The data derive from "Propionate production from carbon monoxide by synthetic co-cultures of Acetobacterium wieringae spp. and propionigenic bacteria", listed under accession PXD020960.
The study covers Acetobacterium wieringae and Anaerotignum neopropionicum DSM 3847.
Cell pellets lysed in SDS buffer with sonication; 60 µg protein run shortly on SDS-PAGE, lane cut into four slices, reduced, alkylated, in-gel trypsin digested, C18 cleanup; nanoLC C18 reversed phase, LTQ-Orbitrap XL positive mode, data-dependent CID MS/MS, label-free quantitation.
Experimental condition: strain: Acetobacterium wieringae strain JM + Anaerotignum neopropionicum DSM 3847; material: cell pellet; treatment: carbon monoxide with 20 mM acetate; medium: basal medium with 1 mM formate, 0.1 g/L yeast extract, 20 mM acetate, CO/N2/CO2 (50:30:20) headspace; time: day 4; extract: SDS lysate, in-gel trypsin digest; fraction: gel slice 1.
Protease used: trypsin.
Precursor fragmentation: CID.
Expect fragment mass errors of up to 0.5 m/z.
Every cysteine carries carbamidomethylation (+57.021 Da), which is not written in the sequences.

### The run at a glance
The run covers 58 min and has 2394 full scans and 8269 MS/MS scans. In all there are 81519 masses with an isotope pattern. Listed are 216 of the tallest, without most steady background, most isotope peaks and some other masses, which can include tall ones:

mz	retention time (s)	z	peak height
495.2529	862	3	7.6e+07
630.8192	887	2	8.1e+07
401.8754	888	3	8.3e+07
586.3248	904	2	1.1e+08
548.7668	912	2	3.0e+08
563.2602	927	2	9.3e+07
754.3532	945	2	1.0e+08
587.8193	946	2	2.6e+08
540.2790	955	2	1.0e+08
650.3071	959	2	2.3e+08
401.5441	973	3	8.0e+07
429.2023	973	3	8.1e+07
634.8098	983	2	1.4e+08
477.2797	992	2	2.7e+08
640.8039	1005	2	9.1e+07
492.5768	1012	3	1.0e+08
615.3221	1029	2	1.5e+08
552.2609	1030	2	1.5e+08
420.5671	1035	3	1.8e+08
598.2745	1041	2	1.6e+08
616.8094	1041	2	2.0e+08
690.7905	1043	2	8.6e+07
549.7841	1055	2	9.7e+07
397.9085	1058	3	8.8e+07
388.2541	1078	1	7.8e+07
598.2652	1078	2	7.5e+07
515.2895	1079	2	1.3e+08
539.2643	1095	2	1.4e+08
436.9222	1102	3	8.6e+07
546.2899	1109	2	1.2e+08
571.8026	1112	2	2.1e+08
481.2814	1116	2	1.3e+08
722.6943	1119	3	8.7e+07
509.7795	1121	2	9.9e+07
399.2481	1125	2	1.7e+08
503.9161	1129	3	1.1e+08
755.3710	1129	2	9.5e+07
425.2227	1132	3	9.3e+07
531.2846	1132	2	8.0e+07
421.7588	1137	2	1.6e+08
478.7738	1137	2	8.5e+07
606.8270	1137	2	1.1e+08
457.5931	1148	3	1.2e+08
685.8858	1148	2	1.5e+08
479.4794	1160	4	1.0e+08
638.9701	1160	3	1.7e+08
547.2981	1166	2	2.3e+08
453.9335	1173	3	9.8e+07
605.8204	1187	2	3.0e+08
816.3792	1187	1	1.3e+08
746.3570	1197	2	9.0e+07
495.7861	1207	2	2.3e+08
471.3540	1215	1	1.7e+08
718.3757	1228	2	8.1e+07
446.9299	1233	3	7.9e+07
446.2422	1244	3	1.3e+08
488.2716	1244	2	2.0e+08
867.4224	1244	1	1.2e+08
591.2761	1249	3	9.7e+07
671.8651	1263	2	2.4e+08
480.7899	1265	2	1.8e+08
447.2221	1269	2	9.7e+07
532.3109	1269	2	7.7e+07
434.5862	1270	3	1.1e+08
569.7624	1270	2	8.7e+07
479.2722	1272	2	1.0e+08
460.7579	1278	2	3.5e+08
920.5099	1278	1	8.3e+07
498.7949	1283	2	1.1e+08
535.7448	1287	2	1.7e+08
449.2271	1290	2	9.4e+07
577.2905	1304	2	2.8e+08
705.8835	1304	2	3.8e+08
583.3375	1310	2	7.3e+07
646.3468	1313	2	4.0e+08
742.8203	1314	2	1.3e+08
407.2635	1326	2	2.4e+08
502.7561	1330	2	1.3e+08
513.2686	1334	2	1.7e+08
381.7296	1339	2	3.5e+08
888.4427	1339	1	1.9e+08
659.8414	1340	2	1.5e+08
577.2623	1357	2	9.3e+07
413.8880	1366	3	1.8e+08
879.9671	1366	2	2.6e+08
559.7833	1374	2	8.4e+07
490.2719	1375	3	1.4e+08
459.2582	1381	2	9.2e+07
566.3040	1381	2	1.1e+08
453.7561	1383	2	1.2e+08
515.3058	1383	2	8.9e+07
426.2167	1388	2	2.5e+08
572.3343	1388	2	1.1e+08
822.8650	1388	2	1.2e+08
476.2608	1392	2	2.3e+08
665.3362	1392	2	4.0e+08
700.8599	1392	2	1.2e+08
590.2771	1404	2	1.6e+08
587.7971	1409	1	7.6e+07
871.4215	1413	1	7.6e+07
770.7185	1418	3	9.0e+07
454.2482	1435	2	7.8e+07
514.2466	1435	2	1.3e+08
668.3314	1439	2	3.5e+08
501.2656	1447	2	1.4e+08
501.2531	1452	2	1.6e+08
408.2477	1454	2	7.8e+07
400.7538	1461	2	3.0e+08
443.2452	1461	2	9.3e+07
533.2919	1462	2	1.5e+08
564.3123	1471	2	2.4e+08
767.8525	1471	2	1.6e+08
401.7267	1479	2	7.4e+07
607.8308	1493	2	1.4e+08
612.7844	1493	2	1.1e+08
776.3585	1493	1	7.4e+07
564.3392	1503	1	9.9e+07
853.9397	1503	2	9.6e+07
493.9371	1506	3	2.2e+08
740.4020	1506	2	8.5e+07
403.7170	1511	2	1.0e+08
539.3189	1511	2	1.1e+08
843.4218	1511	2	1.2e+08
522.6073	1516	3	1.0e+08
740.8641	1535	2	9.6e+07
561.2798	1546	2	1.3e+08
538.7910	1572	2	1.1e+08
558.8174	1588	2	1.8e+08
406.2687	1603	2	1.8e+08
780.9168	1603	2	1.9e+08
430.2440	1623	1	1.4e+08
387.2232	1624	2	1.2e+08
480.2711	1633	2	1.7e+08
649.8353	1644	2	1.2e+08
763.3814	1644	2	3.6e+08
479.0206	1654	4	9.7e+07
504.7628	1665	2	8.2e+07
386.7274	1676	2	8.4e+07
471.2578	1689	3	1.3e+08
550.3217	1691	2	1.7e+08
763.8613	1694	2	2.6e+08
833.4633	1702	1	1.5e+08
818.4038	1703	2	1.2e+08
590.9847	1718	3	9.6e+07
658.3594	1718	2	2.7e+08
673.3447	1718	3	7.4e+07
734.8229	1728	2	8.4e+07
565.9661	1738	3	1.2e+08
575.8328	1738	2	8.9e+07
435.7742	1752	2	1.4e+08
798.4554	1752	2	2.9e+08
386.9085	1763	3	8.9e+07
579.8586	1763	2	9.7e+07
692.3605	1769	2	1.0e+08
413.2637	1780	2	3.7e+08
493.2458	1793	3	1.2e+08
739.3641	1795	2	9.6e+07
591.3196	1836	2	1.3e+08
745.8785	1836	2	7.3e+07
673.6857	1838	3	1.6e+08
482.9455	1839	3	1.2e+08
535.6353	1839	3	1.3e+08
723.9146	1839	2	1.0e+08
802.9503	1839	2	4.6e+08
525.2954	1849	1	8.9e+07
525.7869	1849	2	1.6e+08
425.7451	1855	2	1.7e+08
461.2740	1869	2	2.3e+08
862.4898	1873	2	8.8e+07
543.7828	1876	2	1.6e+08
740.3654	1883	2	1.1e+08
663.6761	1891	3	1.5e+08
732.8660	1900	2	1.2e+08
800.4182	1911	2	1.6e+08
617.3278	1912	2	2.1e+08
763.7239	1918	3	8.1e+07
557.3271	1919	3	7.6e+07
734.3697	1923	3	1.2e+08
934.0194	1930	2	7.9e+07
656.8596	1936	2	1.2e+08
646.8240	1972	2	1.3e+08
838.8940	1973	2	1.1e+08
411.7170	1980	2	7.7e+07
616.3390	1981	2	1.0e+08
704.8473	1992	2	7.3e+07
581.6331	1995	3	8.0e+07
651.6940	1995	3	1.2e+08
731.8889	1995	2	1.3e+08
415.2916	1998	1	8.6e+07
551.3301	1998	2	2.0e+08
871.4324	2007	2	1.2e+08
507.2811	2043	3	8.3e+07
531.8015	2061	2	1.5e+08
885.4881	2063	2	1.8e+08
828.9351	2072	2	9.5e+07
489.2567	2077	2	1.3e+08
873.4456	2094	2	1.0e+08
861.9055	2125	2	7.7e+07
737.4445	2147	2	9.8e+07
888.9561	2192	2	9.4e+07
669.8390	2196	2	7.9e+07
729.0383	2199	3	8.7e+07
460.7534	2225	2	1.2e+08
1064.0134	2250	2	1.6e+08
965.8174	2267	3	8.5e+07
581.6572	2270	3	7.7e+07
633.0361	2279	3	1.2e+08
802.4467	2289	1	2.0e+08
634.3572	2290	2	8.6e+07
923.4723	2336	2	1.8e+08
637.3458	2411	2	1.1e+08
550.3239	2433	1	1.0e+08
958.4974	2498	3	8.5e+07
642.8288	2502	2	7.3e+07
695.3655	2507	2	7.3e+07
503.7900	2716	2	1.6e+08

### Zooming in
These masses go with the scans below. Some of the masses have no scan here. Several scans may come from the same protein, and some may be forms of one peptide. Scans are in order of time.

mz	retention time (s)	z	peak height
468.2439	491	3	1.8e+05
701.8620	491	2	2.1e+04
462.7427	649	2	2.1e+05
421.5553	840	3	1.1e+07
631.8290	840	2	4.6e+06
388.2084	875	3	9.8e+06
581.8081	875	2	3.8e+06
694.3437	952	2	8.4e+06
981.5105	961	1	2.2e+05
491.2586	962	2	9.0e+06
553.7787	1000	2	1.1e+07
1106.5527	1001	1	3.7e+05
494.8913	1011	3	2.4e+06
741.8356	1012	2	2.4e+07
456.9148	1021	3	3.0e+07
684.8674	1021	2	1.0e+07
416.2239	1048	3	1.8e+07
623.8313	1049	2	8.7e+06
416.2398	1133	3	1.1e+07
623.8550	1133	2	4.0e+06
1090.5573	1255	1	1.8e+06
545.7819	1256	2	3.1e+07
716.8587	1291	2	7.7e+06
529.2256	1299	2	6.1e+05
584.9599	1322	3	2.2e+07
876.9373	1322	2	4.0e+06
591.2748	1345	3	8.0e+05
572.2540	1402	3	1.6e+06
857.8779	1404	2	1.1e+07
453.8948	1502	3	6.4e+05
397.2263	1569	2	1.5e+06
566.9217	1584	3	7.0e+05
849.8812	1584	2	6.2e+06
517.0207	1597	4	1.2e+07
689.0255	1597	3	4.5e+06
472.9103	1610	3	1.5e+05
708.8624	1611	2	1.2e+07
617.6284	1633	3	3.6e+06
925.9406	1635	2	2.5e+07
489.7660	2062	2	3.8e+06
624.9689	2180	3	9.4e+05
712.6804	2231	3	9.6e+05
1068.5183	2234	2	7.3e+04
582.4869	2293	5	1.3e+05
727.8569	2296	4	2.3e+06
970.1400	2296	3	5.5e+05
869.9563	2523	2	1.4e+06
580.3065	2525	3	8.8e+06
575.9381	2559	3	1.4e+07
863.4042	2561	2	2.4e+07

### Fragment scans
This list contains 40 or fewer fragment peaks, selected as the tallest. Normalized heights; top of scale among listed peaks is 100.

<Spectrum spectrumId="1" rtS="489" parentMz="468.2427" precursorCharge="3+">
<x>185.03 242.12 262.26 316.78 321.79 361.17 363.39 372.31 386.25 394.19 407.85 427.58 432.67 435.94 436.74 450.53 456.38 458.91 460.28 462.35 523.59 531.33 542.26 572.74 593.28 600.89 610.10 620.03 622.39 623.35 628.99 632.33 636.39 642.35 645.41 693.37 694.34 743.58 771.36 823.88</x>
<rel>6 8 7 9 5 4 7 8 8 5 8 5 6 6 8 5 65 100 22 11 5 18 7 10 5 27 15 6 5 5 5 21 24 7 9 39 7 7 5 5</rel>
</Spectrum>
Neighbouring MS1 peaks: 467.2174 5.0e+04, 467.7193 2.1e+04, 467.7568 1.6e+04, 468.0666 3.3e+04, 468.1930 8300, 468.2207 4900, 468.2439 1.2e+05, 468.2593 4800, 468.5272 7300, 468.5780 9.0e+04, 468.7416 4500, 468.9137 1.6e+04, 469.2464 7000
What it could be:
- LAKEEAETANQAK 0.99
Source protein: Stage 0 sporulation protein A homolog (LNN31_12365, A0ABY6HAP3)
Peak identities:
y11-H2O++ 600.89
y12-H2O++ 636.39
y4 460.28
y6 632.33
y5 531.33
y11++ 610.10
precursor-H2O+++ 462.35
y6++ 316.78
y12++ 645.41
y7-H2O++ 372.31
b7++ 386.25
b8++ 436.74
b6 642.35
b2 185.03
b11++ 593.28
b12++ 628.99
b7 771.36
b6++ 321.79

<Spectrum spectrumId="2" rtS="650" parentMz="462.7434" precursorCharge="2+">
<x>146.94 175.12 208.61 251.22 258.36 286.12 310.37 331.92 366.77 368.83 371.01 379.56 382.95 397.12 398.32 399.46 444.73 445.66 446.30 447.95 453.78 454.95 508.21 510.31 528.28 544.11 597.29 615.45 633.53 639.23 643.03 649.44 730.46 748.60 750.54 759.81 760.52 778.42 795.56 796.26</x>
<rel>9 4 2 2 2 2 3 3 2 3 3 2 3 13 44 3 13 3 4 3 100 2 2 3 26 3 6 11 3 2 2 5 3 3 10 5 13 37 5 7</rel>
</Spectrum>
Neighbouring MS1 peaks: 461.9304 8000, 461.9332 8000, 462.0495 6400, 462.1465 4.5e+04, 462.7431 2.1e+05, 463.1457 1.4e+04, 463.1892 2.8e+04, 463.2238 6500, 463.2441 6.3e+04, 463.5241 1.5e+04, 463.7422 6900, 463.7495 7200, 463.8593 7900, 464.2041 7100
What it could be:
- ERLESYK 0.99
Source protein: Pyruvate:ferredoxin oxidoreductase (nifJ_3, A0A136WEC6, Anaerotignum neopropionicum)
Peak identities:
precursor-H2O++ 453.78
y6++ 398.32
b6 778.42
b4 528.28
y3 397.12
b6-H2O 760.52
b5 615.45
a6 750.54
y1 146.94
b5-H2O 597.29
y6 795.56
b4-H2O 510.31
y2 310.37
b2 286.12
y5 639.23
y4-H2O 508.21
a2 258.36

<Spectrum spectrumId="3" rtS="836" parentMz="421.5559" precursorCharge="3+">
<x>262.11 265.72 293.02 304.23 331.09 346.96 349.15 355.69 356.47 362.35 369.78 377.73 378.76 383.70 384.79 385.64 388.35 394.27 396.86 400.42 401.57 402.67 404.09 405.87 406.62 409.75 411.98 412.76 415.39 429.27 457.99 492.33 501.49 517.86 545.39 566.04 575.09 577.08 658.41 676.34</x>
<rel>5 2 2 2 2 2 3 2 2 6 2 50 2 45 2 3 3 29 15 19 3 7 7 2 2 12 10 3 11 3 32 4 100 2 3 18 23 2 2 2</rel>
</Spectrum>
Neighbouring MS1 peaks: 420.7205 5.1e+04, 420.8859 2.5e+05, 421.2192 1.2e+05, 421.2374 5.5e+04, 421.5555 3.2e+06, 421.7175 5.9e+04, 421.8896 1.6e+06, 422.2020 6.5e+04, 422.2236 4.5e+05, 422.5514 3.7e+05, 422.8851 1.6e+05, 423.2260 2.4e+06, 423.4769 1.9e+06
What it could be:
- GGM(ox)SGAQLEIKR 0.99
Source protein: Pyruvate:ferredoxin oxidoreductase (nifJ_3, A0A136WEC6, Anaerotignum neopropionicum)
Peak identities:
y9++ 501.49
y10+++ 383.70
y8++ 457.99
y10++ 575.09
y10-H2O++ 566.04
b9-H2O++ 415.39
b3 262.11
y7++ 429.27
b4 349.15
y4 545.39
y5 658.41

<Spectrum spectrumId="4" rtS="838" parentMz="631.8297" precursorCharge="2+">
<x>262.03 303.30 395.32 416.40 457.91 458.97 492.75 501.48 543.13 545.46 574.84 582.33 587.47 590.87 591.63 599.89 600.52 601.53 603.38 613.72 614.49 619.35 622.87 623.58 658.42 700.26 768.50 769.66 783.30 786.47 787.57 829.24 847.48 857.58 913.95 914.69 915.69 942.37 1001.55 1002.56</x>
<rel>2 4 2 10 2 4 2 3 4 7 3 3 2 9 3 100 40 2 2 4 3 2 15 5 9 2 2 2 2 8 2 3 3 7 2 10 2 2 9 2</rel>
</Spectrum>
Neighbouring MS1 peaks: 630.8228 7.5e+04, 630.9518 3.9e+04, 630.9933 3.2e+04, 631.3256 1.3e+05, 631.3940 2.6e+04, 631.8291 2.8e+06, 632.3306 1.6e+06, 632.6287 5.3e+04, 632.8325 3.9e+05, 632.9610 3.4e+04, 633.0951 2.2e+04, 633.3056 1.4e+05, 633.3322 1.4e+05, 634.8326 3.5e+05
The same neutral mass as scan 3, in a different charge state and at about the same time. Shared peaks include scan 3's y4, y5, y9++ and y10++.
What it could be:
- GGM(ox)SGAQLEIKR 0.99
Source protein: Pyruvate:ferredoxin oxidoreductase (nifJ_3, A0A136WEC6, Anaerotignum neopropionicum)
Peak identities:
precursor-H2O++ 622.87
y3 416.40
y8 914.69
y9 1001.55
y5 658.42
y6 786.47
y4 545.46
y7 857.58
y2 303.30
y10++ 574.84
y9++ 501.48
b9 847.48
y6 iso1 787.57
y6-NH3 769.66
y6-H2O 768.50
y8 iso1 915.69
y9 iso1 1002.56

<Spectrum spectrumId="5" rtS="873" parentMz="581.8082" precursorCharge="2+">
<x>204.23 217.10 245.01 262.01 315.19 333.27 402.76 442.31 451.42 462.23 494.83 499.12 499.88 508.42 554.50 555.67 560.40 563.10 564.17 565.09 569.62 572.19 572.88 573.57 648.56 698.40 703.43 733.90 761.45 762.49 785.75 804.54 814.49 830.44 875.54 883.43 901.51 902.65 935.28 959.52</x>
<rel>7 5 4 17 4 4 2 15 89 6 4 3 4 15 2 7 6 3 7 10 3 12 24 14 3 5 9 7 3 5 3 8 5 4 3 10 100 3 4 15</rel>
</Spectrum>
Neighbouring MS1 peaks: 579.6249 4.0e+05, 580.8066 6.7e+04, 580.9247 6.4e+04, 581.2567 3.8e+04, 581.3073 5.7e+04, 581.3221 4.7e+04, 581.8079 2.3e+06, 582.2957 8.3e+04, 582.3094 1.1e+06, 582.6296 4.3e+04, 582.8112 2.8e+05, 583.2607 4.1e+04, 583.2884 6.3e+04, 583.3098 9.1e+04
What it could be:
- FNPTLKEEGK 0.99
Source protein: Pyruvate:ferredoxin oxidoreductase (nifJ_3, A0A136WEC6, Anaerotignum neopropionicum)
Peak identities:
y8 901.51
y8++ 451.42
precursor-H2O++ 572.88
b2 262.01
y9++ 508.42
b4-H2O 442.31
b8 959.52
y8-H2O 883.43
y6 703.43
y7 804.54
y2 204.23
y4 462.23
b2-NH3 245.01
y3 333.27
y3-H2O 315.19
b7 830.44
y8 iso1 902.65
y7++ 402.76

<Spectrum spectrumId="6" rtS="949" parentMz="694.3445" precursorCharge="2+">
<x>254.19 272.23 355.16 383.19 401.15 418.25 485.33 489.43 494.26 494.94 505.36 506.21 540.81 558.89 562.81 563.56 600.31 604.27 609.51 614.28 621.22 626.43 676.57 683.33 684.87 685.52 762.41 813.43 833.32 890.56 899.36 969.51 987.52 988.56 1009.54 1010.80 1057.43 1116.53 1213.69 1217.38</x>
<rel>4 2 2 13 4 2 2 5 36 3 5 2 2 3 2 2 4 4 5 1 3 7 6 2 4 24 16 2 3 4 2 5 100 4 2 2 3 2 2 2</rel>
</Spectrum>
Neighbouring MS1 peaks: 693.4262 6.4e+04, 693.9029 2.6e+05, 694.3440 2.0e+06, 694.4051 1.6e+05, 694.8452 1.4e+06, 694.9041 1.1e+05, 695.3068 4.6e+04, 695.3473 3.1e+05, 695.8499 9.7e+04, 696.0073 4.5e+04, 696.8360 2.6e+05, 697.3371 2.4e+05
What it could be:
- GLTEPGAGTDASGVR 0.99
Source protein: Acyl-CoA dehydrogenase (acdA_1, A0A136WBL6, Anaerotignum neopropionicum)
Peak identities:
y11 987.52
y11++ 494.26
precursor-H2O++ 685.52
y8 762.41
b4-H2O 383.19
b7 626.43
y13++ 609.51
y11-H2O 969.51
y5 489.43
y13-H2O++ 600.31
b3-H2O 254.19
y6 604.27
y10 890.56
y11 iso1 988.56
y9 833.32
y12++ 558.89
b12 1057.43
y11-H2O++ 485.33
b8 683.33
b10 899.36
y4 418.25
b14 1213.69
b3 272.23

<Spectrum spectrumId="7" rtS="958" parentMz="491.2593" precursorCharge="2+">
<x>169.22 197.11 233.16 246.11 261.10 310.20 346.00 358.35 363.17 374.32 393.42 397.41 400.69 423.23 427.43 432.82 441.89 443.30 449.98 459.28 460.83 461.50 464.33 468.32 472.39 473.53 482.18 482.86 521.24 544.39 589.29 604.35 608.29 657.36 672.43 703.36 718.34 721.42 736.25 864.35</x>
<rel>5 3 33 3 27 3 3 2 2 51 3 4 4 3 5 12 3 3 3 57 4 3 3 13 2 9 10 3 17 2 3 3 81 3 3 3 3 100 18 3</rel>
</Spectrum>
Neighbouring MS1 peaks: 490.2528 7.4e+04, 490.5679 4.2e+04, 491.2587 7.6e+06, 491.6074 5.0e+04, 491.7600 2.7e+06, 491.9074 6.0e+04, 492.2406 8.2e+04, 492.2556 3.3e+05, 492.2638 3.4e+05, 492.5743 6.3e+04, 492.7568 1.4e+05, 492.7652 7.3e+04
What it could be:
- M(ox)IISGAM(ox)KV 0.99
Source protein: Acyl-CoA dehydrogenase (acdA_1, A0A136WBL6, Anaerotignum neopropionicum)
Peak identities:
y7 721.42
y6 608.29
b3 374.32
a2 233.16
b2 261.10
b7 736.25
y5 521.24
b8++ 432.82
precursor-H2O++ 482.18
b8 864.35
y2 246.11
y4 464.33
b6 589.29
y7-H2O 703.36
b4-H2O 443.30
b7-H2O 718.34

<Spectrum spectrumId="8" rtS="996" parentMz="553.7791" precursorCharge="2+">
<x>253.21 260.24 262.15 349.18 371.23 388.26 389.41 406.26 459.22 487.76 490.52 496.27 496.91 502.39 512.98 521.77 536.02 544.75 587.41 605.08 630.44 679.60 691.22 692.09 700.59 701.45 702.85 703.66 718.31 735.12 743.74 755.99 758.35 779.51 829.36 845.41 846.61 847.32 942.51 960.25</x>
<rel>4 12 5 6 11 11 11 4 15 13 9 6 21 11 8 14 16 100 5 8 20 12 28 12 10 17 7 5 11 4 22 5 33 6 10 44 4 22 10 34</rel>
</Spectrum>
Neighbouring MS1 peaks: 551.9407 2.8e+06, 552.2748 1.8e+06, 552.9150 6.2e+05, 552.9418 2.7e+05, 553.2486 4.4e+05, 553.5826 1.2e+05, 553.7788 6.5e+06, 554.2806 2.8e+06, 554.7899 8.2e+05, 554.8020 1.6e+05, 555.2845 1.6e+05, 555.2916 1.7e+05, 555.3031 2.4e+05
Against scan 4, this peptide measures about 156.10 Da lighter. The peaks in common include that scan's b9. Shifted by that mass: that scan's y3 to 260.24 (y2 here), y4 to 389.41 (y3 here), y5 to 502.39 (y4 here), y6 to 630.44 (y5 here), y7 to 701.45 (y6 here).
What it could be:
- GGM(ox)SGAQLEIK 0.99
Source protein: Pyruvate:ferredoxin oxidoreductase (nifJ_3, A0A136WEC6, Anaerotignum neopropionicum)
Peak identities:
precursor-H2O++ 544.75
y8 845.41
b10 960.25
y7 758.35
b9 847.32
y9++ 496.91
y5 630.44
y6 701.45
b6-H2O 459.22
y2 260.24
y4 502.39
b8 718.31
y3 389.41
b5-H2O 388.26
b9-H2O 829.36
b10-H2O 942.51
b7 605.08
b4 349.18
b7-H2O 587.41
b3 262.15
b5 406.26

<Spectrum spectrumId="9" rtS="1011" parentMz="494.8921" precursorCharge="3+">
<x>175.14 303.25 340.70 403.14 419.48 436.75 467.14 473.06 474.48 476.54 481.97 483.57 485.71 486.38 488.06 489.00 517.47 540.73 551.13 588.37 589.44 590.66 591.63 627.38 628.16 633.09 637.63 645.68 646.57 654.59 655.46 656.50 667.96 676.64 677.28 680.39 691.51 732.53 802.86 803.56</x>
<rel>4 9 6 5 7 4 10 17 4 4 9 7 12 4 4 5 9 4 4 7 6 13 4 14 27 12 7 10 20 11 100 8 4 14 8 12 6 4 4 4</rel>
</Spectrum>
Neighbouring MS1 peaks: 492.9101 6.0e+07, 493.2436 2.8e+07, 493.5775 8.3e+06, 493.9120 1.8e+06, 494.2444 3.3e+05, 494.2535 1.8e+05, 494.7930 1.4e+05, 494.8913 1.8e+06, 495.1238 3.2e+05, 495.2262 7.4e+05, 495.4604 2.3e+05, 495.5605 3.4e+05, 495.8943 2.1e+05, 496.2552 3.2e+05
What it could be:
- AASNCEVAYENVR 0.90
Source protein: Acyl-CoA dehydrogenase (acdA_1, A0A136WBL6, Anaerotignum neopropionicum)
Peak identities:
y10++ 627.38
y5 680.39
b6 633.09
y4 517.47
y5++ 340.70
y1 175.14
b7 732.53
b8 803.56

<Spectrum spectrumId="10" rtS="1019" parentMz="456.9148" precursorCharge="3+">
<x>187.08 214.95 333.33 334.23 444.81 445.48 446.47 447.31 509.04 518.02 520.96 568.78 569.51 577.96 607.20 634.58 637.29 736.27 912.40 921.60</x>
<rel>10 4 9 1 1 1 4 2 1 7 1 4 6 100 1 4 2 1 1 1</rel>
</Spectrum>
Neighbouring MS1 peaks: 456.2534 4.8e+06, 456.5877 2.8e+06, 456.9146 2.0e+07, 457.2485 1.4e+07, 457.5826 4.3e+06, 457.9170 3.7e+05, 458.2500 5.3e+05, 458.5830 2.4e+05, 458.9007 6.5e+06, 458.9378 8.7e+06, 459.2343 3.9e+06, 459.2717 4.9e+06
What it could be:
- TINKFQNTQFK 0.99
Source protein: Acyl-CoA dehydrogenase (acdA_1, A0A136WBL6, Anaerotignum neopropionicum)
Peak identities:
y9++ 577.96
a2 187.08
b2 214.95
y10++ 634.58
y9-H2O++ 568.78
y5 637.29
y7 912.40

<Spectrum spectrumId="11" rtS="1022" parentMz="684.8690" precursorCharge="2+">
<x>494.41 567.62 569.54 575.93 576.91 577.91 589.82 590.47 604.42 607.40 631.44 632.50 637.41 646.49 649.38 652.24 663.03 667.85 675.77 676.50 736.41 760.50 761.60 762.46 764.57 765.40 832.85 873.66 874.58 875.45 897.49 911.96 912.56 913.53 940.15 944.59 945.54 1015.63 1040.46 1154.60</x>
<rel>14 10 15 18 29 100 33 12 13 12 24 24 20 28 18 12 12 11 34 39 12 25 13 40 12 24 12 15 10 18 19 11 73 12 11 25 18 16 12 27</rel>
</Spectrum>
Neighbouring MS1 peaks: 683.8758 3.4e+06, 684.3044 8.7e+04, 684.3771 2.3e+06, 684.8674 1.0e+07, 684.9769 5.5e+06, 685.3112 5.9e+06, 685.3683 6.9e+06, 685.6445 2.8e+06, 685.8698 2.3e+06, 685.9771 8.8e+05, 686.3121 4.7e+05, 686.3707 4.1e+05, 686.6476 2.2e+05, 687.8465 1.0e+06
The same neutral mass as scan 10, in a different charge state and at about the same time. Recurring here: that scan's y5, y7 and y9++.
What it could be:
- TINKFQNTQFK 0.99
Source protein: Acyl-CoA dehydrogenase (acdA_1, A0A136WBL6, Anaerotignum neopropionicum)
Peak identities:
y9++ 577.91
y7 912.56
precursor-H2O++ 675.77
y9 1154.60
y6 765.40
y5 637.41
b5 604.42
y7 iso1 913.53
y8 1040.46

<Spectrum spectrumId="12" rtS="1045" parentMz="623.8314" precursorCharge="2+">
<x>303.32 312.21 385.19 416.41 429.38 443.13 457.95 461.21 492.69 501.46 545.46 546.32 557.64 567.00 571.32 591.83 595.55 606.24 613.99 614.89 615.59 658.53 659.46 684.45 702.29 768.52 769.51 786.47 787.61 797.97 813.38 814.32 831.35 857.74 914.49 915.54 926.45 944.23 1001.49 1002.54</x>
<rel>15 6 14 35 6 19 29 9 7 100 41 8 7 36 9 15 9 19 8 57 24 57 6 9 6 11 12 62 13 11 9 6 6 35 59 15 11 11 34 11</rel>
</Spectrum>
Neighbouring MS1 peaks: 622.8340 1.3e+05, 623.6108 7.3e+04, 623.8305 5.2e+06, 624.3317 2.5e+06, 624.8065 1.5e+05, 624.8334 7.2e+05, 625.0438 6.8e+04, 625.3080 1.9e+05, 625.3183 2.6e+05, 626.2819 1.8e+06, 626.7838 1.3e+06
Relative to scan 4, this peptide measures about 16.00 Da lighter. Recurring here: that scan's y3, y4, y5, y6, y7, y8, y9 and y9++. Moved by the same mass, divided by the ion's charge: scan 4's b9 to 831.35, y10++ to 567.00.
What it could be:
- GGMSGAQLEIKR 0.99
Source protein: Pyruvate:ferredoxin oxidoreductase (nifJ_3, A0A136WEC6, Anaerotignum neopropionicum)
Peak identities:
y9++ 501.46
y6 786.47
y8 914.49
y5 658.53
precursor-H2O++ 614.89
y4 545.46
y10++ 567.00
y7 857.74
y3 416.41
y9 1001.49
y8++ 457.95
b6-H2O 443.13
y8 iso1 915.54
y2 303.32
y6 iso1 787.61
y6-NH3 769.51
y6-H2O 768.52
b10-H2O 926.45
y9 iso1 1002.54
b6 461.21
b8-H2O 684.45
b9-H2O 813.38
b7-H2O 571.32
y11++ 595.55
y4 iso1 546.32
y5 iso1 659.46
y7++ 429.38
b8 702.29
b9 831.35

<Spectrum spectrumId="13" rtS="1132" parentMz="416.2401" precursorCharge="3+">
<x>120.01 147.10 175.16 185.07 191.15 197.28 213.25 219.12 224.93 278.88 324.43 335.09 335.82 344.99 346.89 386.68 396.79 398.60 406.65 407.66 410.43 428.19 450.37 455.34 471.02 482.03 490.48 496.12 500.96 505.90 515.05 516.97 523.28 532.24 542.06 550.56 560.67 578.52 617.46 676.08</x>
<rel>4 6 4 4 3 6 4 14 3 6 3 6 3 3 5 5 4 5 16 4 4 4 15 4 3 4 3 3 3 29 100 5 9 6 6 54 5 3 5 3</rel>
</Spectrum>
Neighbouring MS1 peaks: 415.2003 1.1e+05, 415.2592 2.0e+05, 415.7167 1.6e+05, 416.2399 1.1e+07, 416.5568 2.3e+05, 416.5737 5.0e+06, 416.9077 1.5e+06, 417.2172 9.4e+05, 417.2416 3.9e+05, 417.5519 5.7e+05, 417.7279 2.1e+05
What it could be:
- FAETEIKPIAK 0.99
Source protein: Acyl-CoA dehydrogenase (acdA_1, A0A136WBL6, Anaerotignum neopropionicum)
Peak identities:
y9++ 515.05
y10++ 550.56
y9-H2O++ 505.90
b2 219.12
y5++ 278.88
y1 147.10
y4 428.19
a2 191.15

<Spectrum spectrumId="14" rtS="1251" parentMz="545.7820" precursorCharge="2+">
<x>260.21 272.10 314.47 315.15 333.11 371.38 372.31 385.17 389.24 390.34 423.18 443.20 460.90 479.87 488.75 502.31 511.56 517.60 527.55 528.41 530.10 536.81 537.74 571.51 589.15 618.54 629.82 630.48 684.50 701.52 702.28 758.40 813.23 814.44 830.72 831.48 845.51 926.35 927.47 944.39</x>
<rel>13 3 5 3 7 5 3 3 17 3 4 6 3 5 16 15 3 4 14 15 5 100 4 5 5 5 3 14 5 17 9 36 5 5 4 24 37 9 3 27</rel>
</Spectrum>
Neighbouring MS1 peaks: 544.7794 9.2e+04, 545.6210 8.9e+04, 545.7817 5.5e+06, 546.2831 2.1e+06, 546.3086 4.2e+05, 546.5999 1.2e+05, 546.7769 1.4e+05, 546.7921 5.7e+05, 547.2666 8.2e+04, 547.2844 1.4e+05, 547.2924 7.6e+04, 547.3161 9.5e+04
Against scan 8, the neutral mass is about 15.99 Da lighter. Recurring here: scan 8's y2, y3, y4, y5, y6, y7 and y8. Shifted by that mass, divided by the ion's charge: scan 8's b4 to 333.11, b7 to 589.15, b9 to 831.48, b10 to 944.39, y9++ to 488.75.
What it could be:
- GGMSGAQLEIK 0.99
Source protein: Pyruvate:ferredoxin oxidoreductase (nifJ_3, A0A136WEC6, Anaerotignum neopropionicum)
Peak identities:
precursor-H2O++ 536.81
y8 845.51
y7 758.40
b10 944.39
b9 831.48
y3 389.24
y6 701.52
y9++ 488.75
y4 502.31
y5 630.48
y2 260.21
b10-H2O 926.35
b4 333.11
b6-H2O 443.20
b7 589.15
y3 iso1 390.34
b4-H2O 315.15

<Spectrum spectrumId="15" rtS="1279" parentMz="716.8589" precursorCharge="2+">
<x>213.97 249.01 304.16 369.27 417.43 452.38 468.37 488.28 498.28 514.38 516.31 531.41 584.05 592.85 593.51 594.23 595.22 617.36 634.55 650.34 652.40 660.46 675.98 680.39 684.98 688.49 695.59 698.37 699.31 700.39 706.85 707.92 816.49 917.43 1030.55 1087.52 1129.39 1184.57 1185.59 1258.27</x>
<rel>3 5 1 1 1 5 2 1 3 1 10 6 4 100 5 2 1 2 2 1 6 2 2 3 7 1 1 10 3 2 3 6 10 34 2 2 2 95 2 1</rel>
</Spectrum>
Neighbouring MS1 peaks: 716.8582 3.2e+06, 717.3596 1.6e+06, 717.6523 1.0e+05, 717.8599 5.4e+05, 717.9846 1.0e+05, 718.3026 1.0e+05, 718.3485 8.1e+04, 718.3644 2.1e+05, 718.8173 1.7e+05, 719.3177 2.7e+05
What it could be:
- TM(ox)PGITVGENIER 0.99
Source protein: Acyl-CoA dehydrogenase (acdA_1, A0A136WBL6, Anaerotignum neopropionicum)
Peak identities:
y11++ 592.85
y11 1184.57
y8 917.43
b5 516.31
b7-H2O 698.37
y7 816.49
y4 531.41
precursor-H2O++ 707.92
b2 249.01
y11-H2O++ 584.05
b5-H2O 498.28
y5 660.46
y10 1087.52
y11 iso1 1185.59
b6 617.36

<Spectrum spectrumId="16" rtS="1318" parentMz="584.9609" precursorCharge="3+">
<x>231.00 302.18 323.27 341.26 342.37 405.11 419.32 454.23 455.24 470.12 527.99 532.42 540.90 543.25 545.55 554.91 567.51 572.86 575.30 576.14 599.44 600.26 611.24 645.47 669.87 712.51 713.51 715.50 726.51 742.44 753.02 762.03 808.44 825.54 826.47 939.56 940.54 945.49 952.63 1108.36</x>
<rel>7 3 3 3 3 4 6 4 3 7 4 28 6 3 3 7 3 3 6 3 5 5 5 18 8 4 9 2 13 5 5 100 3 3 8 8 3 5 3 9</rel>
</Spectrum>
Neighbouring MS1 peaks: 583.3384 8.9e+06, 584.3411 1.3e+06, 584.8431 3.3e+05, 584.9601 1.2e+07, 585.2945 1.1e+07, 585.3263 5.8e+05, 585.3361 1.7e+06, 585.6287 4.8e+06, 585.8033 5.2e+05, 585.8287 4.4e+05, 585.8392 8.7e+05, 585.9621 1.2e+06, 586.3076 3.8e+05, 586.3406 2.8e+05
What it could be:
- TEALKDGDDYIINGTK 0.99
Source protein: Acyl-CoA dehydrogenase (acdA_1, A0A136WBL6, Anaerotignum neopropionicum)
Peak identities:
y14++ 762.03
y5 532.42
y6 645.47
y13++ 726.51
b10 1108.36
y12++ 669.87
y15++ 826.47
b10++ 554.91
y4 419.32
b9 945.49
y6++ 323.27
y7 808.44
b5 543.25
b3 302.18
b7 715.50

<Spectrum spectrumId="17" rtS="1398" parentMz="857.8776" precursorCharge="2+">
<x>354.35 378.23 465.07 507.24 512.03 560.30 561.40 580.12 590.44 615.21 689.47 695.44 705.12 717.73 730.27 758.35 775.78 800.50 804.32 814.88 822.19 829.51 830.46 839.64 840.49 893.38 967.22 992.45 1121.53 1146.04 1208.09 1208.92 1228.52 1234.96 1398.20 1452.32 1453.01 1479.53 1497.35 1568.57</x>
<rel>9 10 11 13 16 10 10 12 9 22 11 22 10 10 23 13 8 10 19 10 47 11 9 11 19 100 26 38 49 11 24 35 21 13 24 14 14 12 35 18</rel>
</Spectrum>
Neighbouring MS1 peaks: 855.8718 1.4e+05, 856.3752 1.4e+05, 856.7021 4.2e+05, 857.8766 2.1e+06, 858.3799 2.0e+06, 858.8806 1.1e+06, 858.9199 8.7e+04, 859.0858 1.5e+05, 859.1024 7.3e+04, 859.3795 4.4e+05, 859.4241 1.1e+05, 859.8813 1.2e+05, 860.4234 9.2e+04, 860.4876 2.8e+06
What it could be:
- DM(ox)DESEVYDQGLVAK 0.99
Source protein: Acyl-CoA dehydrogenase (acdA_1, A0A136WBL6, Anaerotignum neopropionicum)
Peak identities:
y8 893.38
y10 1121.53
b7 822.19
y9 992.45
b13 1497.35
y11 1208.92
b8-H2O 967.22
y7 730.27
y6 615.21
b10 1228.52
b7-H2O 804.32
b14 1568.57
b4 507.24
b13-H2O 1479.53
y10++ 561.40
b6-H2O 705.12
b3 378.23
y14++ 800.50

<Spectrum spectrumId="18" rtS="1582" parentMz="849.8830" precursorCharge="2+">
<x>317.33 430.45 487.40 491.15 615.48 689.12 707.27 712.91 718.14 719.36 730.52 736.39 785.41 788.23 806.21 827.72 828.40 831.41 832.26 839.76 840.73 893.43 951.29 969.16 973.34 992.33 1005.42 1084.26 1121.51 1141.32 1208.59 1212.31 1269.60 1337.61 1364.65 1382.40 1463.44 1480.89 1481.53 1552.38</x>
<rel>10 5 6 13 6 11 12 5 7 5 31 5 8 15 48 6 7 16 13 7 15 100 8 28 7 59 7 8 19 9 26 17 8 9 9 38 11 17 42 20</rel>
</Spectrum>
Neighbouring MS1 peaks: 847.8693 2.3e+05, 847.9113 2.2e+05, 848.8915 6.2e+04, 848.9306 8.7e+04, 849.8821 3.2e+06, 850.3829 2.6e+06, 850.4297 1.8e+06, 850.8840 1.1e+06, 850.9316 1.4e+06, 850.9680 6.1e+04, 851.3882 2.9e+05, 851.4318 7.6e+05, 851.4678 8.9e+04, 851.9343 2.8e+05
Compared with scan 17, this peptide measures about 15.99 Da lighter. Recurring here: that scan's y6, y7, y8, y9, y10 and y11. Moved by the same mass: scan 17's b4 to 491.15, b7 to 806.21, b10 to 1212.31, b13 to 1481.53, b14 to 1552.38.
What it could be:
- DMDESEVYDQGLVAK 0.99
Source protein: Acyl-CoA dehydrogenase (acdA_1, A0A136WBL6, Anaerotignum neopropionicum)
Peak identities:
y8 893.43
y9 992.33
b7 806.21
b13 1481.53
b12 1382.40
y7 730.52
b8 969.16
y11 1208.59
b14 1552.38
y10 1121.51
b10 1212.31
precursor-H2O++ 840.73
b7-H2O 788.23
b4 491.15
b6 707.27
b13-H2O 1463.44
b6-H2O 689.12
y3 317.33
b12-H2O 1364.65
y12 1337.61
b9 1084.26
b11 1269.60
b8-H2O 951.29
y5 487.40
y6 615.48
y4 430.45

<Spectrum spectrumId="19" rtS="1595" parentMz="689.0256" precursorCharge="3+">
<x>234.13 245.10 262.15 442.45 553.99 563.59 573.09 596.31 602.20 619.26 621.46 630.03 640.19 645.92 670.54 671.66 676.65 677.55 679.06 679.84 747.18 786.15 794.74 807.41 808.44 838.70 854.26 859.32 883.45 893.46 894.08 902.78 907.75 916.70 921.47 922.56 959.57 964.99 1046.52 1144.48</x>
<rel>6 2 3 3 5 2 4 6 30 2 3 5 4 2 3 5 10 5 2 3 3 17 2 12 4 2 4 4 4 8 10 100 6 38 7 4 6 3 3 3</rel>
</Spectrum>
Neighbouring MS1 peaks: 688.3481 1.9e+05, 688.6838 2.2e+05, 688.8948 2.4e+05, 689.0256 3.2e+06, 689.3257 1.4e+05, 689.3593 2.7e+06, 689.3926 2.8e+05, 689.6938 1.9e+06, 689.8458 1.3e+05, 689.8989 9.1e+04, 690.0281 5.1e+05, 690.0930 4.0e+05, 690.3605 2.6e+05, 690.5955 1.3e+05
What it could be:
- FNPTLKEEGKNPFTLDSK 0.99
Source protein: Pyruvate:ferredoxin oxidoreductase (nifJ_3, A0A136WEC6, Anaerotignum neopropionicum)
Peak identities:
y16++ 902.78
b16++ 916.70
y16+++ 602.20
y7 807.41
y16-H2O++ 893.46
y8 921.47
b11++ 630.03
y10++ 553.99
y7 iso1 808.44
y8 iso1 922.56
b2 262.15
b10 1144.48
b2-NH3 245.10

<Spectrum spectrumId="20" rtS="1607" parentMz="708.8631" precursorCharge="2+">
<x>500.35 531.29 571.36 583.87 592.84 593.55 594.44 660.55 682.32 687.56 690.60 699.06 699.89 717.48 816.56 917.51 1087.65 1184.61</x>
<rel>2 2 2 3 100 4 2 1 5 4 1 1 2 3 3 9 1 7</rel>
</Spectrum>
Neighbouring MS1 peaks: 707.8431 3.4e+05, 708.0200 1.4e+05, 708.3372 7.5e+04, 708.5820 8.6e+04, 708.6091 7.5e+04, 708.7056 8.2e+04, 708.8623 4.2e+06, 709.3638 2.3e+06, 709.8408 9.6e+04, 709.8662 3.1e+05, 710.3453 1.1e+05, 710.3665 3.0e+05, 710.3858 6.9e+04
Against scan 15, this peptide measures about 15.99 Da lighter. Recurring here: that scan's y4, y7, y8, y11 and y11++. Moved by the same mass: scan 15's b5 to 500.35.
What it could be:
- TMPGITVGENIER 0.99
Source protein: Acyl-CoA dehydrogenase (acdA_1, A0A136WBL6, Anaerotignum neopropionicum)
Peak identities:
y11++ 592.84
y8 917.51
y11 1184.61
b7-H2O 682.32
y11-H2O++ 583.87
y7 816.56
y6 717.48
precursor-H2O++ 699.89
y4 531.29
b5 500.35

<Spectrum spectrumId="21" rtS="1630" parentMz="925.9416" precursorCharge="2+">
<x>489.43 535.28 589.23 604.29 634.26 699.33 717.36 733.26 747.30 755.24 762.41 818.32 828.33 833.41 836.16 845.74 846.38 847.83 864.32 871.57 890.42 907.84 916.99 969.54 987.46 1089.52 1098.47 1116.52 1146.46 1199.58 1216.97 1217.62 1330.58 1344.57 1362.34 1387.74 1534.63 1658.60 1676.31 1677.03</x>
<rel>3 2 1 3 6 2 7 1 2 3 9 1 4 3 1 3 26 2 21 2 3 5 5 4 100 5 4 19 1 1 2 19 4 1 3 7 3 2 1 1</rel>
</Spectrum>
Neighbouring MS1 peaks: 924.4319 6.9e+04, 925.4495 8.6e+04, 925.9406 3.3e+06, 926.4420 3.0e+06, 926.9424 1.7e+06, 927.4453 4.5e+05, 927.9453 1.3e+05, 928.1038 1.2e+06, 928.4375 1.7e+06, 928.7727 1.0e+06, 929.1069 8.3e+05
Against scan 6, the neutral mass is about 463.19 Da heavier. The peaks in common include scan 6's y5, y6, y8, y9, y10 and y11. Moved by the same mass: that scan's b7 to 1089.52 (b11 here), b8 to 1146.46 (b12 here).
What it could be:
- VGCFGLTEPGAGTDASGVR 0.99
Source protein: Acyl-CoA dehydrogenase (acdA_1, A0A136WBL6, Anaerotignum neopropionicum)
Peak identities:
y11 987.46
b8-H2O 846.38
b8 864.32
y13 1217.62
y12 1116.52
y8 762.41
y15 1387.74
b7-H2O 717.36
b6 634.26
precursor-H2O++ 916.99
b11 1089.52
y12-H2O 1098.47
y11-H2O 969.54
y14 1330.58
y10 890.42
y5 489.43
y9 833.41
y6 604.29
y16 1534.63
y17++ 847.83
b14-H2O 1344.57
b12 1146.46
y13-H2O 1199.58

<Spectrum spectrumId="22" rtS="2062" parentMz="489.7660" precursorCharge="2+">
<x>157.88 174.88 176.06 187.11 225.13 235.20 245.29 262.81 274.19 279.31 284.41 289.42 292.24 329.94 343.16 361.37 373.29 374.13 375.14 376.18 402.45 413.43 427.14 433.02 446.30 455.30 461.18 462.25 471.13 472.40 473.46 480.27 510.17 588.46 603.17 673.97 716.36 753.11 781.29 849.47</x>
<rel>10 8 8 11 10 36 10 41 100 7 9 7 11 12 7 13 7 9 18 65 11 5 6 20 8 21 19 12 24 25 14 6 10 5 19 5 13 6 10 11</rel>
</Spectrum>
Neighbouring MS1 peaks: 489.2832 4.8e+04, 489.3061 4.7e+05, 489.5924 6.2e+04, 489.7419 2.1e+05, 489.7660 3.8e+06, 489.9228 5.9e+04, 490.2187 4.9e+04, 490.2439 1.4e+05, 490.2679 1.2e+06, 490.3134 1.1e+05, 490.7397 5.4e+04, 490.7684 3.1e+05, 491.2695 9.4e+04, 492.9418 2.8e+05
What it could be:
- DFLLSEVR 0.65
- anything else 0.35
Source protein: Pyruvate:ferredoxin oxidoreductase (nifJ_3, A0A136WEC6, Anaerotignum neopropionicum), if the peptide is right
Peak identities:
y2 274.19
b3 376.18
b2 262.81
a2 235.20
b4-H2O 471.13
y5 603.17
y6 716.36
y1 174.88

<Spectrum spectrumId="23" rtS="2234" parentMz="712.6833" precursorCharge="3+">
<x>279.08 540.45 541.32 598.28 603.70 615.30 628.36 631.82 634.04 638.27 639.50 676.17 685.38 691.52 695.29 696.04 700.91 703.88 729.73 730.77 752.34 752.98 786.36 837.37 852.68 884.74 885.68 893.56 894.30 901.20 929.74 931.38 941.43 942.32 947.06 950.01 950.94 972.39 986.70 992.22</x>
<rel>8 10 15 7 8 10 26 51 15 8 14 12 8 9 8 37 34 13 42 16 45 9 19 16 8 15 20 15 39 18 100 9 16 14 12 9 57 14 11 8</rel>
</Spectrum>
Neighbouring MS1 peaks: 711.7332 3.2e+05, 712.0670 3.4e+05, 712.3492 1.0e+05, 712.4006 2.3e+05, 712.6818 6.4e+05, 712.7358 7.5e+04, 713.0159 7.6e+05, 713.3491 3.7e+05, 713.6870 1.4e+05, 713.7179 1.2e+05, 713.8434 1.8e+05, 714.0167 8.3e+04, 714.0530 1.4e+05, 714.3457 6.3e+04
What it could be:
- YDGPSLIIAYAPCINHGM(ox)K 0.99
Source protein: Pyruvate:ferredoxin oxidoreductase (nifJ_3, A0A136WEC6, Anaerotignum neopropionicum)
Peak identities:
y17++ 929.74
b12++ 631.82
y13++ 752.34
y12++ 696.04
y16++ 901.20
b16++ 893.56
y11++ 639.50
y8 972.39
b18-H2O++ or y18++ 986.70
b6-H2O 615.30
y10++ 603.70
b2 279.08
y15++ 852.68

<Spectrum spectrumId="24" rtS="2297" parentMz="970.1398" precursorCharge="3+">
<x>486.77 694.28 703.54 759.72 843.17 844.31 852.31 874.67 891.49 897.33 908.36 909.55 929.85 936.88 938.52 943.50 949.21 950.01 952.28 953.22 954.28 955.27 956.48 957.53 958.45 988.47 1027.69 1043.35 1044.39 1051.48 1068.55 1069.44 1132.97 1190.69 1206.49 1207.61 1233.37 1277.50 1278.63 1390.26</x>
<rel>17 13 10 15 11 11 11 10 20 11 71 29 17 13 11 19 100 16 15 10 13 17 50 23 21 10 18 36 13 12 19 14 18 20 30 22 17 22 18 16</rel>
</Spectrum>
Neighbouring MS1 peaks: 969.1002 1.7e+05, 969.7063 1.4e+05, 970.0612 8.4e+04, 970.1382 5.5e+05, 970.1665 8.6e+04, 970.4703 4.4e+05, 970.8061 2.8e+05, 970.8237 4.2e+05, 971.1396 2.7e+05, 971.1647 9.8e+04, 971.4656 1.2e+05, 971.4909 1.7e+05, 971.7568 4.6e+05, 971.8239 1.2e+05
What it could be:
- AMLEAEKYDGPSLIIAYAPCINHGM(ox)K 0.90
Source protein: Pyruvate:ferredoxin oxidoreductase (nifJ_3, A0A136WEC6, Anaerotignum neopropionicum)
Peak identities:
a8 908.36
y9 1043.35
y10 1206.49
y11 1277.50
y10 iso1 1207.61
y19++ 1068.55
y20++ 1132.97
y11 iso1 1278.63
y8++ 486.77
y8-NH3 955.27
y17++ 929.85
b14++ 759.72
y8-H2O 954.28
y9 iso1 1044.39
b13-H2O++ 694.28
b9 1051.48
y15++ or b16++ 852.31
b13++ 703.54

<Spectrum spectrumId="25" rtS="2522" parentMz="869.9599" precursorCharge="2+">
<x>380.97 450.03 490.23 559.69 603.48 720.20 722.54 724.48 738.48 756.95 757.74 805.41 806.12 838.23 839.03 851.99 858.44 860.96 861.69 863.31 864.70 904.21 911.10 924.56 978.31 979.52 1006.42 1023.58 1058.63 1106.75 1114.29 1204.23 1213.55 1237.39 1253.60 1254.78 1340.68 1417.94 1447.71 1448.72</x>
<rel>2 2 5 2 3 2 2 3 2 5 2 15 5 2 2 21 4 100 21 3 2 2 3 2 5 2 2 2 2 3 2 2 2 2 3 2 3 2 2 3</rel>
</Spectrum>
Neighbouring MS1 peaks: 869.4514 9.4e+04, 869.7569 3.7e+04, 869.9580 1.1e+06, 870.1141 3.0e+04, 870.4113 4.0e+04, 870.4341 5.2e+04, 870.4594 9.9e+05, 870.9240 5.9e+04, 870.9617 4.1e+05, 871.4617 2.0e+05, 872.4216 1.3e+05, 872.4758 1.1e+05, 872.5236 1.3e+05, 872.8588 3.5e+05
What it could be:
- EPTASFKDFLLSEVR 0.99
Source protein: Pyruvate:ferredoxin oxidoreductase (nifJ_3, A0A136WEC6, Anaerotignum neopropionicum)
Peak identities:
precursor-H2O++ 860.96
y14++ 805.41
y4 490.23
y8 978.31
y13++ 756.95
b8-H2O 858.44
y7 863.31
y11 1340.68
y5 603.48
y10 1253.60
y9 1106.75
b13-NH3 1448.72
b9 1023.58
b13-H2O 1447.71
y10 iso1 1254.78

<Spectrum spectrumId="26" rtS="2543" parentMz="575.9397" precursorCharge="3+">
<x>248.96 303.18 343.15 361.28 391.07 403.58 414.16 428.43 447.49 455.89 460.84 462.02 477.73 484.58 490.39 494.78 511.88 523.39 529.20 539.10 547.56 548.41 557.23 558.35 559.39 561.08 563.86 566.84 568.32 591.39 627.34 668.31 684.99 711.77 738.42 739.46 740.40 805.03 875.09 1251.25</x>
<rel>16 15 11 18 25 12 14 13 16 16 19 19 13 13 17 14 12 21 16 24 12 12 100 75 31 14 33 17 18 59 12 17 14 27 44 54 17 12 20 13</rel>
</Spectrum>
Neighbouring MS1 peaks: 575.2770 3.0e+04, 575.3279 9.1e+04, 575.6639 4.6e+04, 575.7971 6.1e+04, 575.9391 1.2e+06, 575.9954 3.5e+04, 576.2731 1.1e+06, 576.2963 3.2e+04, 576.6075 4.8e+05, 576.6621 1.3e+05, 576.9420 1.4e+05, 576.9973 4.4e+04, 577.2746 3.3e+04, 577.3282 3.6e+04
What it could be:
- TFPEAAEELFAESER 0.99
Source protein: Pyruvate:ferredoxin oxidoreductase (nifJ_3, A0A136WEC6, Anaerotignum neopropionicum)
Peak identities:
y13++ 739.46
y6 738.42
b13++ 711.77
y3 391.07
b8 875.09
b10++ 568.32
b12++ 668.31
b2 248.96
b9++ 494.78

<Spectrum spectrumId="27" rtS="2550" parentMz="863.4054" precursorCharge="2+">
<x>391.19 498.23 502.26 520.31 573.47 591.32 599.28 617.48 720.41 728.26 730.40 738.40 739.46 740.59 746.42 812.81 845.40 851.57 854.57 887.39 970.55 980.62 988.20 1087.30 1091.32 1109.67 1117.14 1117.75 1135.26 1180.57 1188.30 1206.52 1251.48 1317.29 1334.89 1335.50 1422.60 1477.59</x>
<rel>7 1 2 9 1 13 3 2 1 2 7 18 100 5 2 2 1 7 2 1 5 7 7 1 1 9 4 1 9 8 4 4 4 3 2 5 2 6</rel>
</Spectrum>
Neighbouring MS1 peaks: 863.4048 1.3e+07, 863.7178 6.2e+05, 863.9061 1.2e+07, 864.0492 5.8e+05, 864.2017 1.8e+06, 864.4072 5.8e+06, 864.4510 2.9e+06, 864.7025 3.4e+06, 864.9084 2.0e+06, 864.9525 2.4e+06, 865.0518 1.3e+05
The same neutral mass as scan 26, at another charge and at about the same time. The peaks in common include that scan's y3, y6 and y13++.
What it could be:
- TFPEAAEELFAESER 0.99
Source protein: Pyruvate:ferredoxin oxidoreductase (nifJ_3, A0A136WEC6, Anaerotignum neopropionicum)
Peak identities:
y13++ 739.46
y6 738.40
y5 591.32
y9 1109.67
y4 520.31
b10 1135.26
y10 1180.57
y3 391.19
y7 851.57
y8 980.62
y13-H2O++ 730.40
y13 1477.59
b12 1335.50
b9-H2O 970.55
y11 1251.48
b11 1206.52
b6-H2O 599.28
b7 746.42
b13 1422.60

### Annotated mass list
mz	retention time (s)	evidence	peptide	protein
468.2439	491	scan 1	LAKEEAETANQAK	Stage 0 sporulation protein A homolog (A0ABY6HAP3)
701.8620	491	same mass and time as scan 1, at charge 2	LAKEEAETANQAK	Stage 0 sporulation protein A homolog (A0ABY6HAP3)
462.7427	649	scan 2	ERLESYK	Pyruvate:ferredoxin oxidoreductase (A0A136WEC6)
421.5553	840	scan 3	GGM(ox)SGAQLEIKR	Pyruvate:ferredoxin oxidoreductase (A0A136WEC6)
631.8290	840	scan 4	GGM(ox)SGAQLEIKR	Pyruvate:ferredoxin oxidoreductase (A0A136WEC6)
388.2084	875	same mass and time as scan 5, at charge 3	FNPTLKEEGK	Pyruvate:ferredoxin oxidoreductase (A0A136WEC6)
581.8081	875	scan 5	FNPTLKEEGK	Pyruvate:ferredoxin oxidoreductase (A0A136WEC6)
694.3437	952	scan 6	GLTEPGAGTDASGVR	Acyl-CoA dehydrogenase (A0A136WBL6)
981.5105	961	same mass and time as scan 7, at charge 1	M(ox)IISGAM(ox)KV	Acyl-CoA dehydrogenase (A0A136WBL6)
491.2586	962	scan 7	M(ox)IISGAM(ox)KV	Acyl-CoA dehydrogenase (A0A136WBL6)
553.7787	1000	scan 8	GGM(ox)SGAQLEIK	Pyruvate:ferredoxin oxidoreductase (A0A136WEC6)
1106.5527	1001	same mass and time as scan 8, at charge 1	GGM(ox)SGAQLEIK	Pyruvate:ferredoxin oxidoreductase (A0A136WEC6)
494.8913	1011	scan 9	AASNCEVAYENVR	Acyl-CoA dehydrogenase (A0A136WBL6)
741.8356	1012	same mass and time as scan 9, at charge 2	AASNCEVAYENVR	Acyl-CoA dehydrogenase (A0A136WBL6)
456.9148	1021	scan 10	TINKFQNTQFK	Acyl-CoA dehydrogenase (A0A136WBL6)
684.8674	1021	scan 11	TINKFQNTQFK	Acyl-CoA dehydrogenase (A0A136WBL6)
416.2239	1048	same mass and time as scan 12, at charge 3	GGMSGAQLEIKR	Pyruvate:ferredoxin oxidoreductase (A0A136WEC6)
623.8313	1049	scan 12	GGMSGAQLEIKR	Pyruvate:ferredoxin oxidoreductase (A0A136WEC6)
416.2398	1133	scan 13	FAETEIKPIAK	Acyl-CoA dehydrogenase (A0A136WBL6)
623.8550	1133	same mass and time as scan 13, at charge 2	FAETEIKPIAK	Acyl-CoA dehydrogenase (A0A136WBL6)
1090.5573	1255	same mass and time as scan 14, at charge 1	GGMSGAQLEIK	Pyruvate:ferredoxin oxidoreductase (A0A136WEC6)
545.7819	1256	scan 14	GGMSGAQLEIK	Pyruvate:ferredoxin oxidoreductase (A0A136WEC6)
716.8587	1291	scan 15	TM(ox)PGITVGENIER	Acyl-CoA dehydrogenase (A0A136WBL6)
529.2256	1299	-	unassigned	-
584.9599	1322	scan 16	TEALKDGDDYIINGTK	Acyl-CoA dehydrogenase (A0A136WBL6)
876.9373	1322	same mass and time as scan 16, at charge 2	TEALKDGDDYIINGTK	Acyl-CoA dehydrogenase (A0A136WBL6)
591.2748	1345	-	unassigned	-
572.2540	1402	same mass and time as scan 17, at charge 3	DM(ox)DESEVYDQGLVAK	Acyl-CoA dehydrogenase (A0A136WBL6)
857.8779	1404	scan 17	DM(ox)DESEVYDQGLVAK	Acyl-CoA dehydrogenase (A0A136WBL6)
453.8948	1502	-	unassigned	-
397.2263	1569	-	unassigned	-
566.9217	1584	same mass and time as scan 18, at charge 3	DMDESEVYDQGLVAK	Acyl-CoA dehydrogenase (A0A136WBL6)
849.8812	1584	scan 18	DMDESEVYDQGLVAK	Acyl-CoA dehydrogenase (A0A136WBL6)
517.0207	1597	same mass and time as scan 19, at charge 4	FNPTLKEEGKNPFTLDSK	Pyruvate:ferredoxin oxidoreductase (A0A136WEC6)
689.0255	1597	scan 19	FNPTLKEEGKNPFTLDSK	Pyruvate:ferredoxin oxidoreductase (A0A136WEC6)
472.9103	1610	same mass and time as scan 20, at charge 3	TMPGITVGENIER	Acyl-CoA dehydrogenase (A0A136WBL6)
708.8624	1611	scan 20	TMPGITVGENIER	Acyl-CoA dehydrogenase (A0A136WBL6)
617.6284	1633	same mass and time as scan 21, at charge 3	VGCFGLTEPGAGTDASGVR	Acyl-CoA dehydrogenase (A0A136WBL6)
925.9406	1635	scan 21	VGCFGLTEPGAGTDASGVR	Acyl-CoA dehydrogenase (A0A136WBL6)
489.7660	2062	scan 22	DFLLSEVR (uncertain)	Pyruvate:ferredoxin oxidoreductase (A0A136WEC6), if the peptide is right
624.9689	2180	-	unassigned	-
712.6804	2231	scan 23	YDGPSLIIAYAPCINHGM(ox)K	Pyruvate:ferredoxin oxidoreductase (A0A136WEC6)
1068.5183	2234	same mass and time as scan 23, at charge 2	YDGPSLIIAYAPCINHGM(ox)K	Pyruvate:ferredoxin oxidoreductase (A0A136WEC6)
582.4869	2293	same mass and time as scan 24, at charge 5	AMLEAEKYDGPSLIIAYAPCINHGM(ox)K	Pyruvate:ferredoxin oxidoreductase (A0A136WEC6)
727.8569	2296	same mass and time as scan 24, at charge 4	AMLEAEKYDGPSLIIAYAPCINHGM(ox)K	Pyruvate:ferredoxin oxidoreductase (A0A136WEC6)
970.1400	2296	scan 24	AMLEAEKYDGPSLIIAYAPCINHGM(ox)K	Pyruvate:ferredoxin oxidoreductase (A0A136WEC6)
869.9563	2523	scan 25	EPTASFKDFLLSEVR	Pyruvate:ferredoxin oxidoreductase (A0A136WEC6)
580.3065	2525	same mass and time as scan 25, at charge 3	EPTASFKDFLLSEVR	Pyruvate:ferredoxin oxidoreductase (A0A136WEC6)
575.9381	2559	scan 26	TFPEAAEELFAESER	Pyruvate:ferredoxin oxidoreductase (A0A136WEC6)
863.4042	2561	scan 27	TFPEAAEELFAESER	Pyruvate:ferredoxin oxidoreductase (A0A136WEC6)

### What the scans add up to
- Scans 2, 3, 4, 5, 8, 12, 14, 19, 23, 24, 25, 26 and 27: 9 peptides of Pyruvate:ferredoxin oxidoreductase (nifJ_3, A0A136WEC6, Anaerotignum neopropionicum). These scans cover residues 1058-1095, 1107-1139, 1146-1160 and 1164-1170 of its 1175 residues. Scan 22 may belong here too.
- Scans 6, 7, 9, 10, 11, 13, 15, 16, 17, 18, 20 and 21: 9 peptides of Acyl-CoA dehydrogenase (acdA_1, A0A136WBL6, Anaerotignum neopropionicum). These scans cover residues 19-44, 120-154, 189-201, 206-218, 274-284 and 371-379 of its 379 residues.